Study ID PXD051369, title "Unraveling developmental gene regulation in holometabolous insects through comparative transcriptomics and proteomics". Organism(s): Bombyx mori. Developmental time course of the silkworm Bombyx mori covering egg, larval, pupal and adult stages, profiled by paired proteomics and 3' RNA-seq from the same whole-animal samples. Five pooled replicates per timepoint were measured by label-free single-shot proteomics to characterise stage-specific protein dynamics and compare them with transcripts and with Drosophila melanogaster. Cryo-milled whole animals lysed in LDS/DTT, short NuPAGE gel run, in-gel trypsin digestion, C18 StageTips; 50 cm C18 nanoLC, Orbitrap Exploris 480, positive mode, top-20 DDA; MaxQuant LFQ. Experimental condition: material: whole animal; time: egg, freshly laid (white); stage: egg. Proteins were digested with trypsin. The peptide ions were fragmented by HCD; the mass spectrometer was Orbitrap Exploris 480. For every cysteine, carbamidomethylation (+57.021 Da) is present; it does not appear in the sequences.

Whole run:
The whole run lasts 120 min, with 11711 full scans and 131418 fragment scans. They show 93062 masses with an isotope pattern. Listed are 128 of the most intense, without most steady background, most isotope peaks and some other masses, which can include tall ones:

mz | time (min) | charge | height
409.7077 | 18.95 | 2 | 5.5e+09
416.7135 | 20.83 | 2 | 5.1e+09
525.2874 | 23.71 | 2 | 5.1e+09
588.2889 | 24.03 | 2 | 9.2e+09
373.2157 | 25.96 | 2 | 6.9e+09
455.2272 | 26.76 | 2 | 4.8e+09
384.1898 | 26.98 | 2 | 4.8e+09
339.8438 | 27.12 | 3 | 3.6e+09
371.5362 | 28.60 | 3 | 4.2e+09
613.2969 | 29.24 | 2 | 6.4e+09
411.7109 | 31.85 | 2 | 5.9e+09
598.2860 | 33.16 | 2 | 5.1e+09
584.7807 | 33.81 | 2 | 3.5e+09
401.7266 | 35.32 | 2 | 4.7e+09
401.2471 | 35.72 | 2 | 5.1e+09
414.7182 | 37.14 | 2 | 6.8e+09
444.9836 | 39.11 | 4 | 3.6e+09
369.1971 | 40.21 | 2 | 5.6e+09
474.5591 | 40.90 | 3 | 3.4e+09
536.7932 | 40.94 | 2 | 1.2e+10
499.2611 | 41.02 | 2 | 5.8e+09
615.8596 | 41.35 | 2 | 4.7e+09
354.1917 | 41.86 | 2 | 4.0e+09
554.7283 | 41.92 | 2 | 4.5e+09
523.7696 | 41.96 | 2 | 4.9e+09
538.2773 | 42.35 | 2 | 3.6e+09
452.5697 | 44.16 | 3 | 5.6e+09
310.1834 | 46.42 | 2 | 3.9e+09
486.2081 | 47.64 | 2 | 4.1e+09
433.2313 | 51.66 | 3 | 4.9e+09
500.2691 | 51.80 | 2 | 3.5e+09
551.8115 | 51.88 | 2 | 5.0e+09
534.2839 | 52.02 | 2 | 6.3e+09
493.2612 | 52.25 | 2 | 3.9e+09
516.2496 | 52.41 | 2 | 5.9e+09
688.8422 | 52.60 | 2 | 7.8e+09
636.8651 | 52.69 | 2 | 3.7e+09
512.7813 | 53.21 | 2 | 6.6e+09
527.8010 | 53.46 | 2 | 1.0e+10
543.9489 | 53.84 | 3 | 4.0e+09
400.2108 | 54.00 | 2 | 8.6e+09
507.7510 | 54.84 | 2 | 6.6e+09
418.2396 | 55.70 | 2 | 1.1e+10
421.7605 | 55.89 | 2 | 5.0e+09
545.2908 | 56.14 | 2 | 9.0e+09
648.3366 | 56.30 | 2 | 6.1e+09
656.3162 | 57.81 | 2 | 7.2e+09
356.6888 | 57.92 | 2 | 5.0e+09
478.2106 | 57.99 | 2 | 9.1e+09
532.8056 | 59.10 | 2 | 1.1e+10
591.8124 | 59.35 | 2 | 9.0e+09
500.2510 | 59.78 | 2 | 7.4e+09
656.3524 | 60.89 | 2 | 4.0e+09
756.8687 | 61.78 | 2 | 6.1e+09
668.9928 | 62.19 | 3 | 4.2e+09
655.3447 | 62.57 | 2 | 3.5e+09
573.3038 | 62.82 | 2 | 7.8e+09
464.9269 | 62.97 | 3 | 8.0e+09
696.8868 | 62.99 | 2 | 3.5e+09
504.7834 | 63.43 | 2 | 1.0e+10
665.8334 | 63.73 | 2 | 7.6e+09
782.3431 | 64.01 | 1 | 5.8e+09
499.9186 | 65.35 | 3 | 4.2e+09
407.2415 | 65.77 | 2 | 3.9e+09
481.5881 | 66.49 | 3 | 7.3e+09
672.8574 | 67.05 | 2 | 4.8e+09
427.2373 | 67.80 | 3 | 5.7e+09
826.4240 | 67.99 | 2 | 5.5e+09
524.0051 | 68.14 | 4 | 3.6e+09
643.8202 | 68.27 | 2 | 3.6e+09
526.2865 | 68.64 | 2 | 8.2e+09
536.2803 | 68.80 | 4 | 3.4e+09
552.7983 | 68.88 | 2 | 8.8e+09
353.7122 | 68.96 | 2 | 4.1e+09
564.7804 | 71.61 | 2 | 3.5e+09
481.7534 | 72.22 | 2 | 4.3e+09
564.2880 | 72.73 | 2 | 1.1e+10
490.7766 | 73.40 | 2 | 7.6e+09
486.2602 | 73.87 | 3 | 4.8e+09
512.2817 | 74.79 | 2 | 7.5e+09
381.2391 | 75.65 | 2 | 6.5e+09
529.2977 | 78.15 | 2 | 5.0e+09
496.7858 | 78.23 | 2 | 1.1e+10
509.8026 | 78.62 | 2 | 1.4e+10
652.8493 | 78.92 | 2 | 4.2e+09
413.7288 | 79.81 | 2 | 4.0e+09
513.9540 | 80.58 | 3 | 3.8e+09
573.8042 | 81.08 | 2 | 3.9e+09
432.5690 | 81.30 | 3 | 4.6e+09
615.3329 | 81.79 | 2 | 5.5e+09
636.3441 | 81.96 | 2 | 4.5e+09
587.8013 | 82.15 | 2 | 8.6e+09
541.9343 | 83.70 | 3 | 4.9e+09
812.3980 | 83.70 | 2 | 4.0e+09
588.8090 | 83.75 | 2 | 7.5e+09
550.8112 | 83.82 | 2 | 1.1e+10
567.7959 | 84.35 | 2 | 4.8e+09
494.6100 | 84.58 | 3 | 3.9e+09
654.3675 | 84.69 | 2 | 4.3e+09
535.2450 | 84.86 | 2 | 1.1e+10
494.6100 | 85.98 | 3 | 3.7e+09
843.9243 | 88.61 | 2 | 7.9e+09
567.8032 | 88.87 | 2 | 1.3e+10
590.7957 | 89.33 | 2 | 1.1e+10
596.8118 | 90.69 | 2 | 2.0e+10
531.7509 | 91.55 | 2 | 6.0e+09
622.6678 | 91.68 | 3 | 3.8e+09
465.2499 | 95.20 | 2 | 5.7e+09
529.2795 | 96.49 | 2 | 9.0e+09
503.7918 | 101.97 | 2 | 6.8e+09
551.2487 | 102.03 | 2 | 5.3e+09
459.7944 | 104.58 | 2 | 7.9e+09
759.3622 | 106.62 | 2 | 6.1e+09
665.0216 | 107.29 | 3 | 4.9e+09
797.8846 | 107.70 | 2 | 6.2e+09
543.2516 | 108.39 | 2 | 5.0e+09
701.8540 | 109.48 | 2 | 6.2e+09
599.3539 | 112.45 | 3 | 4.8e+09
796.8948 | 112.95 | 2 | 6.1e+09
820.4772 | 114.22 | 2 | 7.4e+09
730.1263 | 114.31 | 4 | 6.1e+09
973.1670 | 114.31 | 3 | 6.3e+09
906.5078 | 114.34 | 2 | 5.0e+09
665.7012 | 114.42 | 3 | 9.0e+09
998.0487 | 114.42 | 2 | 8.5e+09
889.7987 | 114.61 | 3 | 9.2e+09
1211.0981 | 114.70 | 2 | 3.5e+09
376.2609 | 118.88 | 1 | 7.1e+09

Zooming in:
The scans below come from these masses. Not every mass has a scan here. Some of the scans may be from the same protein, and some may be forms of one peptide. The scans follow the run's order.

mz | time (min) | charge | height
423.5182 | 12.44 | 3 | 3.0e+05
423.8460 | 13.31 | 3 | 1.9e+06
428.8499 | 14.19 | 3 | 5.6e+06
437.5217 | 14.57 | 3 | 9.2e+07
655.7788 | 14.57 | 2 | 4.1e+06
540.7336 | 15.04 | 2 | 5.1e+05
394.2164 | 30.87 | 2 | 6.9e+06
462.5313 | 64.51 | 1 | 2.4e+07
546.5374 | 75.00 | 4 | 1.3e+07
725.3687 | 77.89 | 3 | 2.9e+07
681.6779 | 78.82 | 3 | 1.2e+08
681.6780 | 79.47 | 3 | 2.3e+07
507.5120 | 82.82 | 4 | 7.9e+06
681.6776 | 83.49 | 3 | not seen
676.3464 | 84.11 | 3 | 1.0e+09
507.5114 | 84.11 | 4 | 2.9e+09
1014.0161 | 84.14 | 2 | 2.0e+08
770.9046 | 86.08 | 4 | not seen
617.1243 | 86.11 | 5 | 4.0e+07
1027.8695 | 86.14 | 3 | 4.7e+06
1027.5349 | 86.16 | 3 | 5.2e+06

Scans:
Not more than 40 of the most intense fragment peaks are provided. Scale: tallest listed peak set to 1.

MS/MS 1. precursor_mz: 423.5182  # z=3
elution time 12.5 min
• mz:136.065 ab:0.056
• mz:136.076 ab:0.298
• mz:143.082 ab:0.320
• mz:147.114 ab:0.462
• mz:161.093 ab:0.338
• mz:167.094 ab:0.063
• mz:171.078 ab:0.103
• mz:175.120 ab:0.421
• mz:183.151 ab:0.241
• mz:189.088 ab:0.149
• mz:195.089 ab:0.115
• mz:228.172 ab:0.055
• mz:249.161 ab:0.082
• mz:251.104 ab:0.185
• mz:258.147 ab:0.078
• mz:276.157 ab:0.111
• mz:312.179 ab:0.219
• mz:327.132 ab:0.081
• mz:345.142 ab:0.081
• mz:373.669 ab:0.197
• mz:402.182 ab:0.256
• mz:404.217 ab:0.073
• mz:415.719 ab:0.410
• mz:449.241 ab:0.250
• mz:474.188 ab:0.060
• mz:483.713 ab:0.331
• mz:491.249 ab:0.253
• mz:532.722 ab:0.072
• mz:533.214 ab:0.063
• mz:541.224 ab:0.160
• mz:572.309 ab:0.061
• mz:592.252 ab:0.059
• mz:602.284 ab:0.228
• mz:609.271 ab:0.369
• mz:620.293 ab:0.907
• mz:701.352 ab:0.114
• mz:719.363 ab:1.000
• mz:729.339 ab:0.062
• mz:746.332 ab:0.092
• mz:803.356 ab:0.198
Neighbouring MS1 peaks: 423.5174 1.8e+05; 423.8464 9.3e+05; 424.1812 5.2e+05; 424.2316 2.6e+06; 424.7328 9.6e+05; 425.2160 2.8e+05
Top hit: STNYGHCHHR, 99%
Protein: Vitellogenin (VG, Q27309)
Identified fragments: 175.120 [y1], 312.179 [y2], 449.241 [y3], 609.271 [y4], 746.332 [y5], 373.669 [y5 2+], 803.356 [y6], 402.182 [y6 2+], 483.713 [y7 2+], 189.088 [b2], 171.078 [b2-H2O], 161.093 [a2], 136.076 [imm(Y)]

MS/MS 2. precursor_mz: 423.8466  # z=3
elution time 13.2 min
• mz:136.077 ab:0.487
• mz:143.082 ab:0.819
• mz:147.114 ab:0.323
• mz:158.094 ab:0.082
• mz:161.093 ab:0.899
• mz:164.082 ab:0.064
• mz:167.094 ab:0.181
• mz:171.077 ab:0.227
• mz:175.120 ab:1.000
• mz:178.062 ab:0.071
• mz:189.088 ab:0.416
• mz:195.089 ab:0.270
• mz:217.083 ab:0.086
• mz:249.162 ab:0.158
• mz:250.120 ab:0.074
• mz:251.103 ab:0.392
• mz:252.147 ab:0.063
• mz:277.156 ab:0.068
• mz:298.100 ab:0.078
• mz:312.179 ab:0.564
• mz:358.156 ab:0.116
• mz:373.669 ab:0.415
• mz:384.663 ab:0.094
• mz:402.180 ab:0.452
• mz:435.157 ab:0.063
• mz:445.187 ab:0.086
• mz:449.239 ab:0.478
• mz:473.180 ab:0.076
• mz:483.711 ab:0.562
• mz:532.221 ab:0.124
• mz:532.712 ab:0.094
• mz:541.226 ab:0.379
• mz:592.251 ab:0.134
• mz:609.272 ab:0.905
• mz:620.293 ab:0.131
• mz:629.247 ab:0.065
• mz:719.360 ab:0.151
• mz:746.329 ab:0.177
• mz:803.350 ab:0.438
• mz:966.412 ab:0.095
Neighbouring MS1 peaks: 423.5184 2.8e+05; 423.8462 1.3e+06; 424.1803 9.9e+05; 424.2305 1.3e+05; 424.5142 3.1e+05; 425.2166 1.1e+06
Against scan 1, this peptide measures about 0.99 Da heavier. The peaks in common include that scan's y2, y3, y4, y5, y5 2+, y6, y6 2+ and y7 2+.
Top hit: STN[+0.9840]YGHCHHR, 99%
Protein: Vitellogenin (VG, Q27309)
Identified fragments: 175.120 [y1], 312.179 [y2], 449.239 [y3], 609.272 [y4], 746.329 [y5], 373.669 [y5 2+], 803.350 [y6], 402.180 [y6 2+], 966.412 [y7], 483.711 [y7 2+], 541.226 [y8 2+], 189.088 [b2], 158.094 [y1-NH3], 532.712 [y8-NH3 2+], 171.077 [b2-H2O], 161.093 [a2], 167.094 [internal GH-CO], 195.089 [internal GH], 217.083 [internal TN[+0.9840]], 298.100 [internal HC], 358.156 [internal YGH], 435.157 [internal HCH], 473.180 [internal N[+0.9840]YGH], 136.077 [imm(Y)]

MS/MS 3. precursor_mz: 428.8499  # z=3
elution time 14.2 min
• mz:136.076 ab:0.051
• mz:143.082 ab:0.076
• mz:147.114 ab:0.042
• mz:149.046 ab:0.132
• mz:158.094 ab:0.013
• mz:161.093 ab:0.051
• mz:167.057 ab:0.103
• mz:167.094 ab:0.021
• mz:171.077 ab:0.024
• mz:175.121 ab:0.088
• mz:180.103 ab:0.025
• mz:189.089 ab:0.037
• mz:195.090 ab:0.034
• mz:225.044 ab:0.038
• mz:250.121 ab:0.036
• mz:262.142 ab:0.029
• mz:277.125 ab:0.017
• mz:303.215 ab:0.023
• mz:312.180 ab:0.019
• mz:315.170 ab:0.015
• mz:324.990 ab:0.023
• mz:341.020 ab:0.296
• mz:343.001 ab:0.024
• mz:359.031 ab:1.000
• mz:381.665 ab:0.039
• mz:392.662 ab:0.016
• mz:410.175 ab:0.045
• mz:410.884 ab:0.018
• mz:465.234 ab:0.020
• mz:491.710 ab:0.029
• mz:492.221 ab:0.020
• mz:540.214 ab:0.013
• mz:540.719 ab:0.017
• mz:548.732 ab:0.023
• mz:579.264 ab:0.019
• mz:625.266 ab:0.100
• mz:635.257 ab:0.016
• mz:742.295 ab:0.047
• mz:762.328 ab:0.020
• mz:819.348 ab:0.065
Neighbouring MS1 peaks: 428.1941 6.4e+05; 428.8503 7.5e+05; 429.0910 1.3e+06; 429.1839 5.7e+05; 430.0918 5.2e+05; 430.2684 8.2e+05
Relative to scan 1, this peptide measures about 16.00 Da heavier. Shared peaks include that scan's b2, y1 and y2. Shifted by that mass, divided by the ion's charge: that scan's y3 to 465.234, y4 to 625.266, y5 to 762.328, y5 2+ to 381.665, y6 to 819.348.
Top hit: STNYGHCH[+15.9949]HR, 70%
Protein: Vitellogenin (VG, Q27309), if the peptide is right
Identified fragments: 175.121 [y1], 312.180 [y2], 465.234 [y3], 625.266 [y4], 762.328 [y5], 381.665 [y5 2+], 819.348 [y6], 410.175 [y6 2+], 491.710 [y7 2+], 548.732 [y8 2+], 189.089 [b2], 158.094 [y1-NH3], 540.214 [y8-NH3 2+], 171.077 [b2-H2O], 161.093 [a2], 136.076 [imm(Y)], 540.719 [y8-NH3 2+ isotope]

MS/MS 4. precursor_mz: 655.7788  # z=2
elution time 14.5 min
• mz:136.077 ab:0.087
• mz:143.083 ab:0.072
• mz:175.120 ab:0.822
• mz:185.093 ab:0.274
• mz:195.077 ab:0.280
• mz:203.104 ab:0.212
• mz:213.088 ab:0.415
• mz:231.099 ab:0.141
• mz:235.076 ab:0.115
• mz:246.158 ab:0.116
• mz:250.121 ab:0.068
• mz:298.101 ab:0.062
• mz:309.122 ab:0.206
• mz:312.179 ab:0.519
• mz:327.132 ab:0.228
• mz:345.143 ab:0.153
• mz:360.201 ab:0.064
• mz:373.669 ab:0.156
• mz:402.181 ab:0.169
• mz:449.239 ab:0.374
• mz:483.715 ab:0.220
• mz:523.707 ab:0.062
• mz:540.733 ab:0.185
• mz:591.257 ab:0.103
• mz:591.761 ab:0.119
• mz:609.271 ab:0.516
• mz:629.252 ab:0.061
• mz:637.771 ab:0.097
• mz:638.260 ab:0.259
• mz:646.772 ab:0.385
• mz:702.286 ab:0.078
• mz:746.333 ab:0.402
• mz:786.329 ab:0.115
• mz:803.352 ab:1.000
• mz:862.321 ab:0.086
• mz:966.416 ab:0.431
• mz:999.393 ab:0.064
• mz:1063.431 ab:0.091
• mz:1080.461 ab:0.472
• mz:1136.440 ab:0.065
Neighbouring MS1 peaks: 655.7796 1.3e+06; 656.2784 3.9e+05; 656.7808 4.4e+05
Relative to scan 1, the neutral mass is about 42.01 Da heavier. Shared peaks include that scan's y2, y3, y4, y5, y5 2+, y6, y6 2+ and y7 2+. Shifted by that mass: scan 1's b2 to 231.099.
Top hit: [+42.0106]-STNYGHCHHR, 90%
Protein: Vitellogenin (VG, Q27309)
Identified fragments: 175.120 [y1], 312.179 [y2], 449.239 [y3], 609.271 [y4], 746.333 [y5], 373.669 [y5 2+], 803.352 [y6], 402.181 [y6 2+], 966.416 [y7], 483.715 [y7 2+], 1080.461 [y8], 540.733 [y8 2+], 591.257 [y9 2+], 231.099 [b2], 345.143 [b3], 702.286 [b6], 862.321 [b7], 1136.440 [b9], 786.329 [y6-NH3], 1063.431 [y8-NH3], 213.088 [b2-H2O], 327.132 [b3-H2O], 203.104 [a2], 646.772 [prec-H2O 2+], 298.101 [internal HC], 136.077 [imm(Y)], 591.761 [y9 2+ isotope]

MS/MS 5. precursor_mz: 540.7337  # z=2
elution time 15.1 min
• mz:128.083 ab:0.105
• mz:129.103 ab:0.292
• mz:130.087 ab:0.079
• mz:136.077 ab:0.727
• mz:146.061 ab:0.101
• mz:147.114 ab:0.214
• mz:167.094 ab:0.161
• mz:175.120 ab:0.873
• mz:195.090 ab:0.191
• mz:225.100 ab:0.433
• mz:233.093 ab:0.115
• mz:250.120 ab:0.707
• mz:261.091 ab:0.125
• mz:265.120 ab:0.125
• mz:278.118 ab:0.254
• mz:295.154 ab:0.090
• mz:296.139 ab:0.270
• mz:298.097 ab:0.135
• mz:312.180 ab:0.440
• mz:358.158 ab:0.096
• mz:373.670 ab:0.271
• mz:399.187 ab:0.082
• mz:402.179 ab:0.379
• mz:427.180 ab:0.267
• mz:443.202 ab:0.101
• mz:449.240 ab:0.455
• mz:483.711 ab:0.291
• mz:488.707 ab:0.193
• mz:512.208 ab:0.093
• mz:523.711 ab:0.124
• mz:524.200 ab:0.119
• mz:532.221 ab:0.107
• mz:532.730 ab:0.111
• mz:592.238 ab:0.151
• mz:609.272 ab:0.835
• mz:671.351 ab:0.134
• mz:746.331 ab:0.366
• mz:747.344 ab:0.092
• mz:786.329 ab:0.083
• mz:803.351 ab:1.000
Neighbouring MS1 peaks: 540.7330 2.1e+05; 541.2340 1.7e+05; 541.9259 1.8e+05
Compared with scan 1, this peptide measures about 188.08 Da lighter. The peaks in common include that scan's y2, y3, y4, y5, y5 2+, y6, y6 2+ and y7 2+.
Top hit: NYGHCHHR, 99%
Protein: Vitellogenin (VG, Q27309)
Identified fragments: 175.120 [y1], 312.180 [y2], 449.240 [y3], 609.272 [y4], 746.331 [y5], 373.670 [y5 2+], 803.351 [y6], 402.179 [y6 2+], 483.711 [y7 2+], 278.118 [b2], 295.154 [y2-NH3], 786.329 [y6-NH3], 261.091 [b2-NH3], 250.120 [a2], 532.221 [prec-NH3 2+], 167.094 [internal GH-CO], 195.090 [internal GH], 298.097 [internal HC], 136.077 [imm(Y)]

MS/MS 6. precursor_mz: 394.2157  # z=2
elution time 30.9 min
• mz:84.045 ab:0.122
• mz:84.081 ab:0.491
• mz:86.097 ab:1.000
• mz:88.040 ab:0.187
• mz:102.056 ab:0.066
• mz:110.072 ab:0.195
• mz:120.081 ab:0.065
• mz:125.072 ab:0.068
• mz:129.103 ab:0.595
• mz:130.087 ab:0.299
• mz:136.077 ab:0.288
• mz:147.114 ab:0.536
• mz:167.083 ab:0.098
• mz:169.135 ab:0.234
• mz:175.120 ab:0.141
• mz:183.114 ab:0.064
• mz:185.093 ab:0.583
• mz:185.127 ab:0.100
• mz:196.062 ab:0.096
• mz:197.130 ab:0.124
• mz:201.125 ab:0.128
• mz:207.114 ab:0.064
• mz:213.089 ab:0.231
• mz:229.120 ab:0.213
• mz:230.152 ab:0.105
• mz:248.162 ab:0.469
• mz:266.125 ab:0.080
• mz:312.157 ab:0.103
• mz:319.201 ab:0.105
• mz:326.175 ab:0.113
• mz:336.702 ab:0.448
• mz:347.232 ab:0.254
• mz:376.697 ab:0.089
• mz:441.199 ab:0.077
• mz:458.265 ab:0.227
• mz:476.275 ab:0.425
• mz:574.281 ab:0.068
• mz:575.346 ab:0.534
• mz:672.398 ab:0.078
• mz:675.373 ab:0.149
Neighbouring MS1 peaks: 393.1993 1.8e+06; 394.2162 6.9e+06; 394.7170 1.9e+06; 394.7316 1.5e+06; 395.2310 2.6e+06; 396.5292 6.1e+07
Top hit: DPVEVTK, 99%
Protein: Vitellogenin (VG, Q27309)
Identified fragments: 147.114 [y1], 248.162 [y2], 347.232 [y3], 476.275 [y4], 575.346 [y5], 672.398 [y6], 336.702 [y6 2+], 213.089 [b2], 312.157 [b3], 441.199 [b4], 129.103 [y1-H2O], 130.087 [y1-NH3], 230.152 [y2-H2O], 458.265 [y4-H2O], 88.040 [a1], 185.093 [a2], 169.135 [internal PV-CO], 183.114 [internal VT-H2O], 197.130 [internal PV], 201.125 [internal VT], 229.120 [internal VE], 326.175 [internal PVE], 84.045 [imm(E-H2O)], 84.081 [imm(K-NH3)], 102.056 [imm(E)]

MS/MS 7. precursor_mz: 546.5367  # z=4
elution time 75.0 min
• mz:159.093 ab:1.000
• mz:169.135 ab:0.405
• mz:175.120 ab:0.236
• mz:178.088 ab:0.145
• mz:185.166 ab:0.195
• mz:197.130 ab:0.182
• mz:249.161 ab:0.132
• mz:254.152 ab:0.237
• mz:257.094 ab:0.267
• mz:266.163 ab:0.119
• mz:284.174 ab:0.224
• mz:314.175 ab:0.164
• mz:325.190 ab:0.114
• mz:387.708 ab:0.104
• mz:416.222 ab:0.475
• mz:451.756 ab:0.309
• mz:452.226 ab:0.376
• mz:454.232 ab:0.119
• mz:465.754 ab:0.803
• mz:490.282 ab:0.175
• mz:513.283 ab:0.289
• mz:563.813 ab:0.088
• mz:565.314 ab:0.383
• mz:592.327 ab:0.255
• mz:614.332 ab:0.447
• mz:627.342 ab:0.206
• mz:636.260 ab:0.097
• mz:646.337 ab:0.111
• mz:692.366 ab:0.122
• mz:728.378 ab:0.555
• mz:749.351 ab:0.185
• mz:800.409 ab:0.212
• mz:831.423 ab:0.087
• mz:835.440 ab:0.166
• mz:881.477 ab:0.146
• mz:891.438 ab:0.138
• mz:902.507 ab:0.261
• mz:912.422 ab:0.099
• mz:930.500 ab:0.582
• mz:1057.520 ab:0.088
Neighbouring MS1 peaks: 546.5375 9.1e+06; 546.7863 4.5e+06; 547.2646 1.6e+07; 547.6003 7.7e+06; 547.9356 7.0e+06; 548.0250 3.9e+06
Top hit: RVAYHFGVPVGAEWTGTAHK, 99%
Protein: Vitellogenin (VG, Q27309)
Identified fragments: 284.174 [y2], 513.283 [y5], 614.332 [y6], 800.409 [y7], 1057.520 [y10], 490.282 [b4], 627.342 [b5], 314.175 [b5 2+], 387.708 [b6 2+], 831.423 [b7], 416.222 [b7 2+], 930.500 [b8], 465.754 [b8 2+], 563.813 [b10 2+], 592.327 [b11 2+], 692.366 [b13 2+], 266.163 [y2-H2O], 912.422 [y8-NH3], 902.507 [a8], 728.378 [prec 3+], 169.135 [internal VP-CO], 197.130 [internal VP], 254.152 [internal GVP], 325.190 [internal PVGA], 454.232 [internal PVGAE], 159.093 [imm(W)]

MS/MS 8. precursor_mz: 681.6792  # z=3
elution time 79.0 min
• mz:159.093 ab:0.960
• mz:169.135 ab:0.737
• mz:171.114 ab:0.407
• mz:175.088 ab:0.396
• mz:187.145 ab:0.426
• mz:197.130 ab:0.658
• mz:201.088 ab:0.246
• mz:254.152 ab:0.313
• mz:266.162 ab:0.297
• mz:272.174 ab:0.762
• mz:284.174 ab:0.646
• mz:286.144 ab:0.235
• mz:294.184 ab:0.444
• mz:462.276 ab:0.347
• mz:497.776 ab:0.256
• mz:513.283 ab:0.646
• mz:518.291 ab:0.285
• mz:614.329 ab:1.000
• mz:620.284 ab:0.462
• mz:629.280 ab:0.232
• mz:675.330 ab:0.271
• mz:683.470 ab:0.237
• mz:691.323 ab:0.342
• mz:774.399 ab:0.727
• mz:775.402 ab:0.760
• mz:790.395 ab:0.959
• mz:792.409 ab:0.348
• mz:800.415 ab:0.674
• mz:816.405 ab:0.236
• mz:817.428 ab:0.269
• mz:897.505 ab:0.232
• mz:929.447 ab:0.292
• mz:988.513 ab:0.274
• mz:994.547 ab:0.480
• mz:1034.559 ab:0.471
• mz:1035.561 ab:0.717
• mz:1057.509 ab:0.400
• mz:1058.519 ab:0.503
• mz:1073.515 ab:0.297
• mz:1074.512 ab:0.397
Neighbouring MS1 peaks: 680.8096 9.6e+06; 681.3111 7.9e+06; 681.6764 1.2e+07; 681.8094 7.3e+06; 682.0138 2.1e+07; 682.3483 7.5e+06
Top hit: VAYH[+15.9949]FGVPVGAEWTGTAHK, 40%; VAYHFGVP[+15.9949]VGAEWTGTAHK, 25%; VAYHFGVPVGAEW[+15.9949]TGTAHK, 5%
Protein: Vitellogenin (VG, Q27309), if the peptide is right
Identified fragments (top candidate): 284.174 [y2], 513.283 [y5], 614.329 [y6], 800.415 [y7], 929.447 [y8], 1057.509 [y10], 171.114 [b2], 691.323 [b6], 790.395 [b7], 266.162 [y2-H2O], 254.152 [internal GVP], 159.093 [imm(W)], 1058.519 [y10 isotope]

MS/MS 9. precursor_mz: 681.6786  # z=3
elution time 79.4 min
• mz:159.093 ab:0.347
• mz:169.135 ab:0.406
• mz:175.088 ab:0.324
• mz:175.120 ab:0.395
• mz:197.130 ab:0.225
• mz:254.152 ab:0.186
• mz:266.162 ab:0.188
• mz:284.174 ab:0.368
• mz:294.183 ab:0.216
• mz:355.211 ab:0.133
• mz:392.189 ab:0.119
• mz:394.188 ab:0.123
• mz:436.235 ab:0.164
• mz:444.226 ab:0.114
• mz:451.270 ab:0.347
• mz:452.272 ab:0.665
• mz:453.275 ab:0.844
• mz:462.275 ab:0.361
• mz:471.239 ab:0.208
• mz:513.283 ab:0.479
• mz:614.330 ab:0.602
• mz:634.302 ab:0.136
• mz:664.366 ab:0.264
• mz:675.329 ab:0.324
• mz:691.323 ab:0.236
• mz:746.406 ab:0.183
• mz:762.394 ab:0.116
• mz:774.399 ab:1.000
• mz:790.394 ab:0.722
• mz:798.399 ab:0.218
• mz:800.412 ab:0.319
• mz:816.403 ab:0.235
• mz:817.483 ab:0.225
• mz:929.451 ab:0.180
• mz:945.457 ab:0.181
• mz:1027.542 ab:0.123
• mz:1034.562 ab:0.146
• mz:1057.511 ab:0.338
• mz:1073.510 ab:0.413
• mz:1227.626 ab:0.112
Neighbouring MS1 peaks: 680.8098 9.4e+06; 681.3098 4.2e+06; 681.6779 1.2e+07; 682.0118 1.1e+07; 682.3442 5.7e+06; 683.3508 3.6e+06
Top hit: no reliable match

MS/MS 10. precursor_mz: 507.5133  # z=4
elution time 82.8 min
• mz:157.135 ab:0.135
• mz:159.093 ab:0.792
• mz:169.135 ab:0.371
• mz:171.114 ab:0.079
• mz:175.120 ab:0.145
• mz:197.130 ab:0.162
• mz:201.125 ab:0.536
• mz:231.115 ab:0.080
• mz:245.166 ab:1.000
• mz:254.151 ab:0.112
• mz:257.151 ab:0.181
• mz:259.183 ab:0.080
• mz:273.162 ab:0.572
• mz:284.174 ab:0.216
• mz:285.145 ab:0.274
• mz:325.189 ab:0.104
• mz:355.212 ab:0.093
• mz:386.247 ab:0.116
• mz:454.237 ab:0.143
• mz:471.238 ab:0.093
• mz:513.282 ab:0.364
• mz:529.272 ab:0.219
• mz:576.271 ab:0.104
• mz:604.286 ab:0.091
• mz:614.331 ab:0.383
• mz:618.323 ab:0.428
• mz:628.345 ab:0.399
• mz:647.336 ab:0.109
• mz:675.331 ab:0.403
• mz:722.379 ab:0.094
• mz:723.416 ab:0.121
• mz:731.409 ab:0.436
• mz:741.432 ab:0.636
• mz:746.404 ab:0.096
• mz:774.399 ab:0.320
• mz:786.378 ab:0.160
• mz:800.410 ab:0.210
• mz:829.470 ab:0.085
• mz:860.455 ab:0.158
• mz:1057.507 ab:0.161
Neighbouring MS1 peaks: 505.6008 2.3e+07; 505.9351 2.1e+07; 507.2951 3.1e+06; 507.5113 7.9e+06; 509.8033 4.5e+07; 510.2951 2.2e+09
Against scan 7, the neutral mass is about 156.09 Da lighter. Shared peaks include that scan's y2, y5, y6, y7 and y10. Shifted by that mass: scan 7's b5 to 471.238 (b4 here), b7 to 675.331 (b6 here), b8 to 774.399 (b7 here).
Top hit: VAYHFGVPVGAEWTGTAHK, 99%
Protein: Vitellogenin (VG, Q27309)
Identified fragments: 284.174 [y2], 355.212 [y3], 513.282 [y5], 614.331 [y6], 800.410 [y7], 1057.507 [y10], 171.114 [b2], 471.238 [b4], 675.331 [b6], 774.399 [b7], 647.336 [a6], 746.404 [a7], 254.151 [internal GVP], 325.189 [internal PVGA], 159.093 [imm(W)]

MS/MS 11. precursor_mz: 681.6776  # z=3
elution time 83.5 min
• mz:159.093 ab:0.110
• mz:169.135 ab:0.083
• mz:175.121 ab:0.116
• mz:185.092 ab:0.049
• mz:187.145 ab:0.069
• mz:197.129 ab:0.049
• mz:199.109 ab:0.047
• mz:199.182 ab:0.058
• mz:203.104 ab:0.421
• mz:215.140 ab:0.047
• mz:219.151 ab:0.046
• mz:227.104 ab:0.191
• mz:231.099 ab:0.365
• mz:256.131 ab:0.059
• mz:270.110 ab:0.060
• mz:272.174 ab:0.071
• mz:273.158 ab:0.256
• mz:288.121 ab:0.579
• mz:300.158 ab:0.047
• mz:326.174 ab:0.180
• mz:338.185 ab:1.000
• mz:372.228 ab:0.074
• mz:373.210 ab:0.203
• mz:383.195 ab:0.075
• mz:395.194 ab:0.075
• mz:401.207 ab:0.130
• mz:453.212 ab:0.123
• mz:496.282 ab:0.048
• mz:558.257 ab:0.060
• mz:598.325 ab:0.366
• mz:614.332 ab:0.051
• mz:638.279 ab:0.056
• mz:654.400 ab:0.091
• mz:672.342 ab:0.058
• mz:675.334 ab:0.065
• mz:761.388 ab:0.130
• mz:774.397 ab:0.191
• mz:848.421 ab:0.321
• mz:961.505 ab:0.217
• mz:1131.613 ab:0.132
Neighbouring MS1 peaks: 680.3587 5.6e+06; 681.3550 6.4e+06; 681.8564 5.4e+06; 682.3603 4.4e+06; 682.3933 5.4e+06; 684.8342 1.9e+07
Top hit: VAYHFGVPVGAEW[+15.9949]TGTAHK, 25%; VAYHFGVP[+15.9949]VGAEWTGTAHK, 5%
Protein: Vitellogenin (VG, Q27309), if the peptide is right
Identified fragments (top candidate): 614.332 [y6], 675.334 [b6], 774.397 [b7], 338.185 [y3-NH3], 159.093 [imm(W)]

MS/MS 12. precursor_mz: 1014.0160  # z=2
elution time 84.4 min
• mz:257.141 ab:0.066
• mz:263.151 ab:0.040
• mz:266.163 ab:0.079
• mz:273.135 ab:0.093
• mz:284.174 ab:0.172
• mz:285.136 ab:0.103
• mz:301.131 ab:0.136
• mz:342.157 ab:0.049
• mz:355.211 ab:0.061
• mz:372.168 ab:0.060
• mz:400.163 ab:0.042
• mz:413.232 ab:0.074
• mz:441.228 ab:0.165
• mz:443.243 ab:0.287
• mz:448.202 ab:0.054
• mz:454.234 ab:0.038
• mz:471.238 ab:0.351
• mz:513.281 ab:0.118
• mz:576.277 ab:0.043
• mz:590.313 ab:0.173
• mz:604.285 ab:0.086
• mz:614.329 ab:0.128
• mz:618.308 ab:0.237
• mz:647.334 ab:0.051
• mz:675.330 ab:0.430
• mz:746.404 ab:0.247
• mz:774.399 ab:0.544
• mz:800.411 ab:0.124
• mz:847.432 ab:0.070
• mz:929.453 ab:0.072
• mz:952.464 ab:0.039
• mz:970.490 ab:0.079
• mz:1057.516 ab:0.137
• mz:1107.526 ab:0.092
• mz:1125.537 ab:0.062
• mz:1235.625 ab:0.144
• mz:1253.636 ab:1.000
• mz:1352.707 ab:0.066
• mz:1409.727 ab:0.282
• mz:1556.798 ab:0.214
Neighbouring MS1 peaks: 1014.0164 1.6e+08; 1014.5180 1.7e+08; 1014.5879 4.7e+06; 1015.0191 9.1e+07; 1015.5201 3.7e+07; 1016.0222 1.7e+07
Same neutral mass as scan 10, at another charge, but 2 min later. Recurring here: scan 10's b6, b7, y2, y3, y5, y6, y7 and y10.
Top hit: VAYHFGVPVGAEWTGTAHK, 99%
Protein: Vitellogenin (VG, Q27309)
Identified fragments: 284.174 [y2], 355.211 [y3], 513.281 [y5], 614.329 [y6], 800.411 [y7], 929.453 [y8], 1057.516 [y10], 1253.636 [y12], 1352.707 [y13], 1409.727 [y14], 1556.798 [y15], 847.432 [y16 2+], 471.238 [b4], 618.308 [b5], 675.330 [b6], 774.399 [b7], 266.163 [y2-H2O], 1235.625 [y12-H2O], 443.243 [a4], 590.313 [a5], 647.334 [a6], 746.404 [a7], 257.141 [internal HF-CO], 273.135 [internal YH-CO], 285.136 [internal HF], 301.131 [internal YH], 342.157 [internal HFG], 372.168 [internal AYH], 441.228 [internal HFGV], 448.202 [internal YHF], 454.234 [internal PVGAE]

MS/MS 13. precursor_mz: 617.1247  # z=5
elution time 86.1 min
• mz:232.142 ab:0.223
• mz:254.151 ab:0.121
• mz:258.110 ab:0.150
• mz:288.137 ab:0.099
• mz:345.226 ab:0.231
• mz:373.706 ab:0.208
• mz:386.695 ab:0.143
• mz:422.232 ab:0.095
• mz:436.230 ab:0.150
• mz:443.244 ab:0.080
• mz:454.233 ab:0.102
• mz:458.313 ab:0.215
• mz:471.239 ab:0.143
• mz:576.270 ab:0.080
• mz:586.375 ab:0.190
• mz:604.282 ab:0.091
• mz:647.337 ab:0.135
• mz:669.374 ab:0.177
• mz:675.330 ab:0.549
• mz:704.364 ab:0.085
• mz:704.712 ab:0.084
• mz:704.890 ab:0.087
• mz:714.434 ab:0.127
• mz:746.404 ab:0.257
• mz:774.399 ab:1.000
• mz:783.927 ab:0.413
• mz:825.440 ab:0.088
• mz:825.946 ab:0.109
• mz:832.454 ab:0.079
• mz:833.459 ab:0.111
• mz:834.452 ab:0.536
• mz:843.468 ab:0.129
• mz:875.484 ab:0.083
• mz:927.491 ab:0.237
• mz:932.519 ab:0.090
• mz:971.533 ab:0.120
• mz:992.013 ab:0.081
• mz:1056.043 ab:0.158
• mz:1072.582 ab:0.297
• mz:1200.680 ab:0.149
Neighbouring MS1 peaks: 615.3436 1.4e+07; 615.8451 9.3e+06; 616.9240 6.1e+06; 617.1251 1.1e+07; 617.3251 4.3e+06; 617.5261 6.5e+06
Top hit: VAYHFGVPVGAEWTGTAHKTQEQQLIGR as its M+1 isotope, 99%
Protein: Vitellogenin (VG, Q27309)
Identified fragments: 232.142 [y2], 345.226 [y3], 458.313 [y4], 586.375 [y5], 714.434 [y6], 843.468 [y7], 971.533 [y8], 1072.582 [y9], 1200.680 [y10], 669.374 [y11 2+], 704.890 [y12 2+], 783.927 [y14 2+], 834.452 [y15 2+], 927.491 [y16 2+], 992.013 [y17 2+], 1056.043 [y19 2+], 704.364 [y19 3+], 471.239 [b4], 675.330 [b6], 774.399 [b7], 436.230 [b8 2+], 746.404 [y13-H2O 2+], 825.440 [y15-H2O 2+], 825.946 [y15-NH3 2+], 443.244 [a4], 647.337 [a6], 254.151 [internal GVP], 258.110 [internal QE], 288.137 [internal WT], 454.233 [internal PVGAE]

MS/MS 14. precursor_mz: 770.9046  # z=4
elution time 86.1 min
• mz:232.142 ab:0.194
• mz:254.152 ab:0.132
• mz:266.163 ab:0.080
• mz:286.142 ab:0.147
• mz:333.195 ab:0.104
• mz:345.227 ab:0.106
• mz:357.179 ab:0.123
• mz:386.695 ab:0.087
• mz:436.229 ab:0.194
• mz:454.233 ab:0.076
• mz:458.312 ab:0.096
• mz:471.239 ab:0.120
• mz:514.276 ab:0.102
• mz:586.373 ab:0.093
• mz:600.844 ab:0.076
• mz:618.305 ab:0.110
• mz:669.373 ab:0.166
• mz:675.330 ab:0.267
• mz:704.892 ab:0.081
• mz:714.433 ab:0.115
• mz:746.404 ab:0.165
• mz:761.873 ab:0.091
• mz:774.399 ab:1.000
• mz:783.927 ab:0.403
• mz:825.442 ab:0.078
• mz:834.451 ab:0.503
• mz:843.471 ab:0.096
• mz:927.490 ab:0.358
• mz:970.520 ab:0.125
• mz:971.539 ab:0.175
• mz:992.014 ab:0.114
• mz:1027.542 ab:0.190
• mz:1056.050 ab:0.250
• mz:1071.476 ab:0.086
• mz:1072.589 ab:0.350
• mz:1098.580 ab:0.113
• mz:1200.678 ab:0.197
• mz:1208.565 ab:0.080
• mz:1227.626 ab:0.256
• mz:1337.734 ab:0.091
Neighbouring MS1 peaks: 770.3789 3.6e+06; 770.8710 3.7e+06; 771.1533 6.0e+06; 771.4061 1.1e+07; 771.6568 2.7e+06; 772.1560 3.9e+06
Compared with scan 10, this peptide measures about 1053.57 Da heavier. The peaks in common include that scan's b4, b6 and b7. Shifted by that mass: scan 10's y2 to 1337.734 (y11 here).
Top hit: VAYHFGVPVGAEWTGTAHKTQEQQLIGR, 99%
Protein: Vitellogenin (VG, Q27309)
Identified fragments: 232.142 [y2], 345.227 [y3], 458.312 [y4], 586.373 [y5], 714.433 [y6], 843.471 [y7], 971.539 [y8], 1072.589 [y9], 1200.678 [y10], 600.844 [y10 2+], 1337.734 [y11], 669.373 [y11 2+], 704.892 [y12 2+], 783.927 [y14 2+], 834.451 [y15 2+], 927.490 [y16 2+], 992.014 [y17 2+], 1056.050 [y19 2+], 471.239 [b4], 618.305 [b5], 675.330 [b6], 774.399 [b7], 436.229 [b8 2+], 970.520 [b9], 1027.542 [b10], 514.276 [b10 2+], 1098.580 [b11], 1227.626 [b12], 746.404 [y13-H2O 2+], 825.442 [y15-H2O 2+], 254.152 [internal GVP], 266.163 [internal HK], 357.179 [internal VGAE], 454.233 [internal PVGAE]

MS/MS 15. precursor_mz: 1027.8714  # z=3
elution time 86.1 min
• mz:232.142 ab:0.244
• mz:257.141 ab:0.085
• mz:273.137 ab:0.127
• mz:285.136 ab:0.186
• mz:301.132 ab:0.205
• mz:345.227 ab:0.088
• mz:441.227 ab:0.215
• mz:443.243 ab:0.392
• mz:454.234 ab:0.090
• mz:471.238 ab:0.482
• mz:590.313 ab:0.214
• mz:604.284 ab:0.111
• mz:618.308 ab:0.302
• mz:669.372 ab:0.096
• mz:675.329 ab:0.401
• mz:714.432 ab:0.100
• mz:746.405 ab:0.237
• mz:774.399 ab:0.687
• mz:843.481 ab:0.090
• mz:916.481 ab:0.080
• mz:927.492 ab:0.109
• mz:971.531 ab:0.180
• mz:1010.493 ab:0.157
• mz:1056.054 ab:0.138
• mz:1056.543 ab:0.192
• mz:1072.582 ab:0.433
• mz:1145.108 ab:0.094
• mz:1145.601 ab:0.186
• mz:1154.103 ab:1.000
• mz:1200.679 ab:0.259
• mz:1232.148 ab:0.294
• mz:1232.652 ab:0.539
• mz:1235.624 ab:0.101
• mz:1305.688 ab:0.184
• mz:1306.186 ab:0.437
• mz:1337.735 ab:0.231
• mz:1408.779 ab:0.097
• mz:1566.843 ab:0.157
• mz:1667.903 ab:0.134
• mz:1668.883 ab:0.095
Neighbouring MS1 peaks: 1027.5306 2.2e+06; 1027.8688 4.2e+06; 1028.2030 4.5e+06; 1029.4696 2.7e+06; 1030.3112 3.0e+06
Top hit: VAYHFGVPVGAEWTGTAHKTQEQQLIGR as its M+1 isotope, 99%
Protein: Vitellogenin (VG, Q27309)
Identified fragments: 232.142 [y2], 345.227 [y3], 714.432 [y6], 843.481 [y7], 971.531 [y8], 1072.582 [y9], 1200.679 [y10], 1337.735 [y11], 669.372 [y11 2+], 1408.779 [y12], 1566.843 [y14], 1667.903 [y15], 927.492 [y16 2+], 1154.103 [y21 2+], 1232.148 [y23 2+], 1305.688 [y24 2+], 916.481 [y25 3+], 471.238 [b4], 618.308 [b5], 675.329 [b6], 774.399 [b7], 746.405 [y13-H2O 2+], 1145.108 [y21-H2O 2+], 443.243 [a4], 590.313 [a5], 257.141 [internal HF-CO], 273.137 [internal YH-CO], 285.136 [internal HF], 301.132 [internal YH], 441.227 [internal HFGV], 454.234 [internal PVGAE], 1145.601 [y21-H2O 2+ isotope], 1232.652 [y23 2+ isotope], 1306.186 [y24 2+ isotope]

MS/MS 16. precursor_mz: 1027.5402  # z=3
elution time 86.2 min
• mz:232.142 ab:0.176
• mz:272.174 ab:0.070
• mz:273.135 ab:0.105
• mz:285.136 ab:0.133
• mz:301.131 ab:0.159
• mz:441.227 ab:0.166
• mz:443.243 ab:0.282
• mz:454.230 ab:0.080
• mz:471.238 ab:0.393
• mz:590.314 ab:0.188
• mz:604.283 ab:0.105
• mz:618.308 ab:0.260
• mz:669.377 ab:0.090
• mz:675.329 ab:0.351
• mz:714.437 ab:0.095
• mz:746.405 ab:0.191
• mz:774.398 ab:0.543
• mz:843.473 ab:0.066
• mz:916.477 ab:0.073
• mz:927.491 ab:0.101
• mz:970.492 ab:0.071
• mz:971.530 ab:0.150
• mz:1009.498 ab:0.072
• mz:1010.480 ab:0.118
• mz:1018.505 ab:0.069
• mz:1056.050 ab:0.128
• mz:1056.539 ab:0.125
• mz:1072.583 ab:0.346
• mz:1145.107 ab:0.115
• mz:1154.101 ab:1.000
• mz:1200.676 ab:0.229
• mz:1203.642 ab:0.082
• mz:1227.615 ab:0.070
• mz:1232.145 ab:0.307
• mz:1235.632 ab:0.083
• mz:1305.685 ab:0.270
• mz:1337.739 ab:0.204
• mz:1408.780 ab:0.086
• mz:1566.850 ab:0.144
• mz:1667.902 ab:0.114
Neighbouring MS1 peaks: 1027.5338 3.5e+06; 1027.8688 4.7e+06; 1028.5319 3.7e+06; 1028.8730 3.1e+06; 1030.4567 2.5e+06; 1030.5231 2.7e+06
The same neutral mass as scan 14, in a different charge state and at about the same time. The peaks in common include scan 14's y7, y8, y9, y10, y11, y11 2+, y16 2+ and y19 2+.
Top hit: VAYHFGVPVGAEWTGTAHKTQEQQLIGR, 90%
Protein: Vitellogenin (VG, Q27309)
Identified fragments: 232.142 [y2], 714.437 [y6], 843.473 [y7], 971.530 [y8], 1072.583 [y9], 1200.676 [y10], 1337.739 [y11], 669.377 [y11 2+], 1408.780 [y12], 1566.850 [y14], 1667.902 [y15], 927.491 [y16 2+], 1056.050 [y19 2+], 1154.101 [y21 2+], 1203.642 [y22 2+], 1232.145 [y23 2+], 1305.685 [y24 2+], 916.477 [y25 3+], 471.238 [b4], 618.308 [b5], 675.329 [b6], 774.398 [b7], 1227.615 [b12], 746.405 [y13-H2O 2+], 1145.107 [y21-H2O 2+], 443.243 [a4], 590.314 [a5], 273.135 [internal YH-CO], 285.136 [internal HF], 301.131 [internal YH], 441.227 [internal HFGV], 454.230 [internal PVGAE]

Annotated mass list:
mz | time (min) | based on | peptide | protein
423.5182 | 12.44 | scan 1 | STNYGHCHHR | VG
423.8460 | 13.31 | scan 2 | STN[+0.9840]YGHCHHR | VG
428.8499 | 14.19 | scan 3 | STNYGHCH[+15.9949]HR (uncertain) | VG, if the peptide is right
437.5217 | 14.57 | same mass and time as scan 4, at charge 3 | [+42.0106]-STNYGHCHHR | VG
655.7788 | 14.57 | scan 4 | [+42.0106]-STNYGHCHHR | VG
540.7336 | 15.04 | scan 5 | NYGHCHHR | VG
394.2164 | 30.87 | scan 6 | DPVEVTK | VG
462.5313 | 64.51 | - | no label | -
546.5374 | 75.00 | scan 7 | RVAYHFGVPVGAEWTGTAHK | VG
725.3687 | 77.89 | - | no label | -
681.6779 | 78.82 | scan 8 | VAYH[+15.9949]FGVPVGAEWTGTAHK (only a guess) | VG, if the peptide is right
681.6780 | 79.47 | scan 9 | no label | -
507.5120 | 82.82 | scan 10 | VAYHFGVPVGAEWTGTAHK | VG
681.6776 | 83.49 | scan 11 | VAYHFGVPVGAEW[+15.9949]TGTAHK (only a guess) | VG, if the peptide is right
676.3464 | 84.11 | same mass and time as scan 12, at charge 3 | VAYHFGVPVGAEWTGTAHK | VG
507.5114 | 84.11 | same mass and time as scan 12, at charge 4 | VAYHFGVPVGAEWTGTAHK | VG
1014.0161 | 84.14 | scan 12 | VAYHFGVPVGAEWTGTAHK | VG
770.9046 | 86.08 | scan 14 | VAYHFGVPVGAEWTGTAHKTQEQQLIGR | VG
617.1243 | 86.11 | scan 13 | VAYHFGVPVGAEWTGTAHKTQEQQLIGR as its M+1 isotope | VG
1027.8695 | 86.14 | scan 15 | VAYHFGVPVGAEWTGTAHKTQEQQLIGR as its M+1 isotope | VG
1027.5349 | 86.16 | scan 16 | VAYHFGVPVGAEWTGTAHKTQEQQLIGR | VG

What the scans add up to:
- Scans 1, 2, 4, 5, 6, 7, 10, 12, 13, 14, 15 and 16: 6 peptides of Vitellogenin (VG, Q27309). These scans cover residues 209-253 of its 1782 residues. Scans 3, 8 and 11 may belong here too.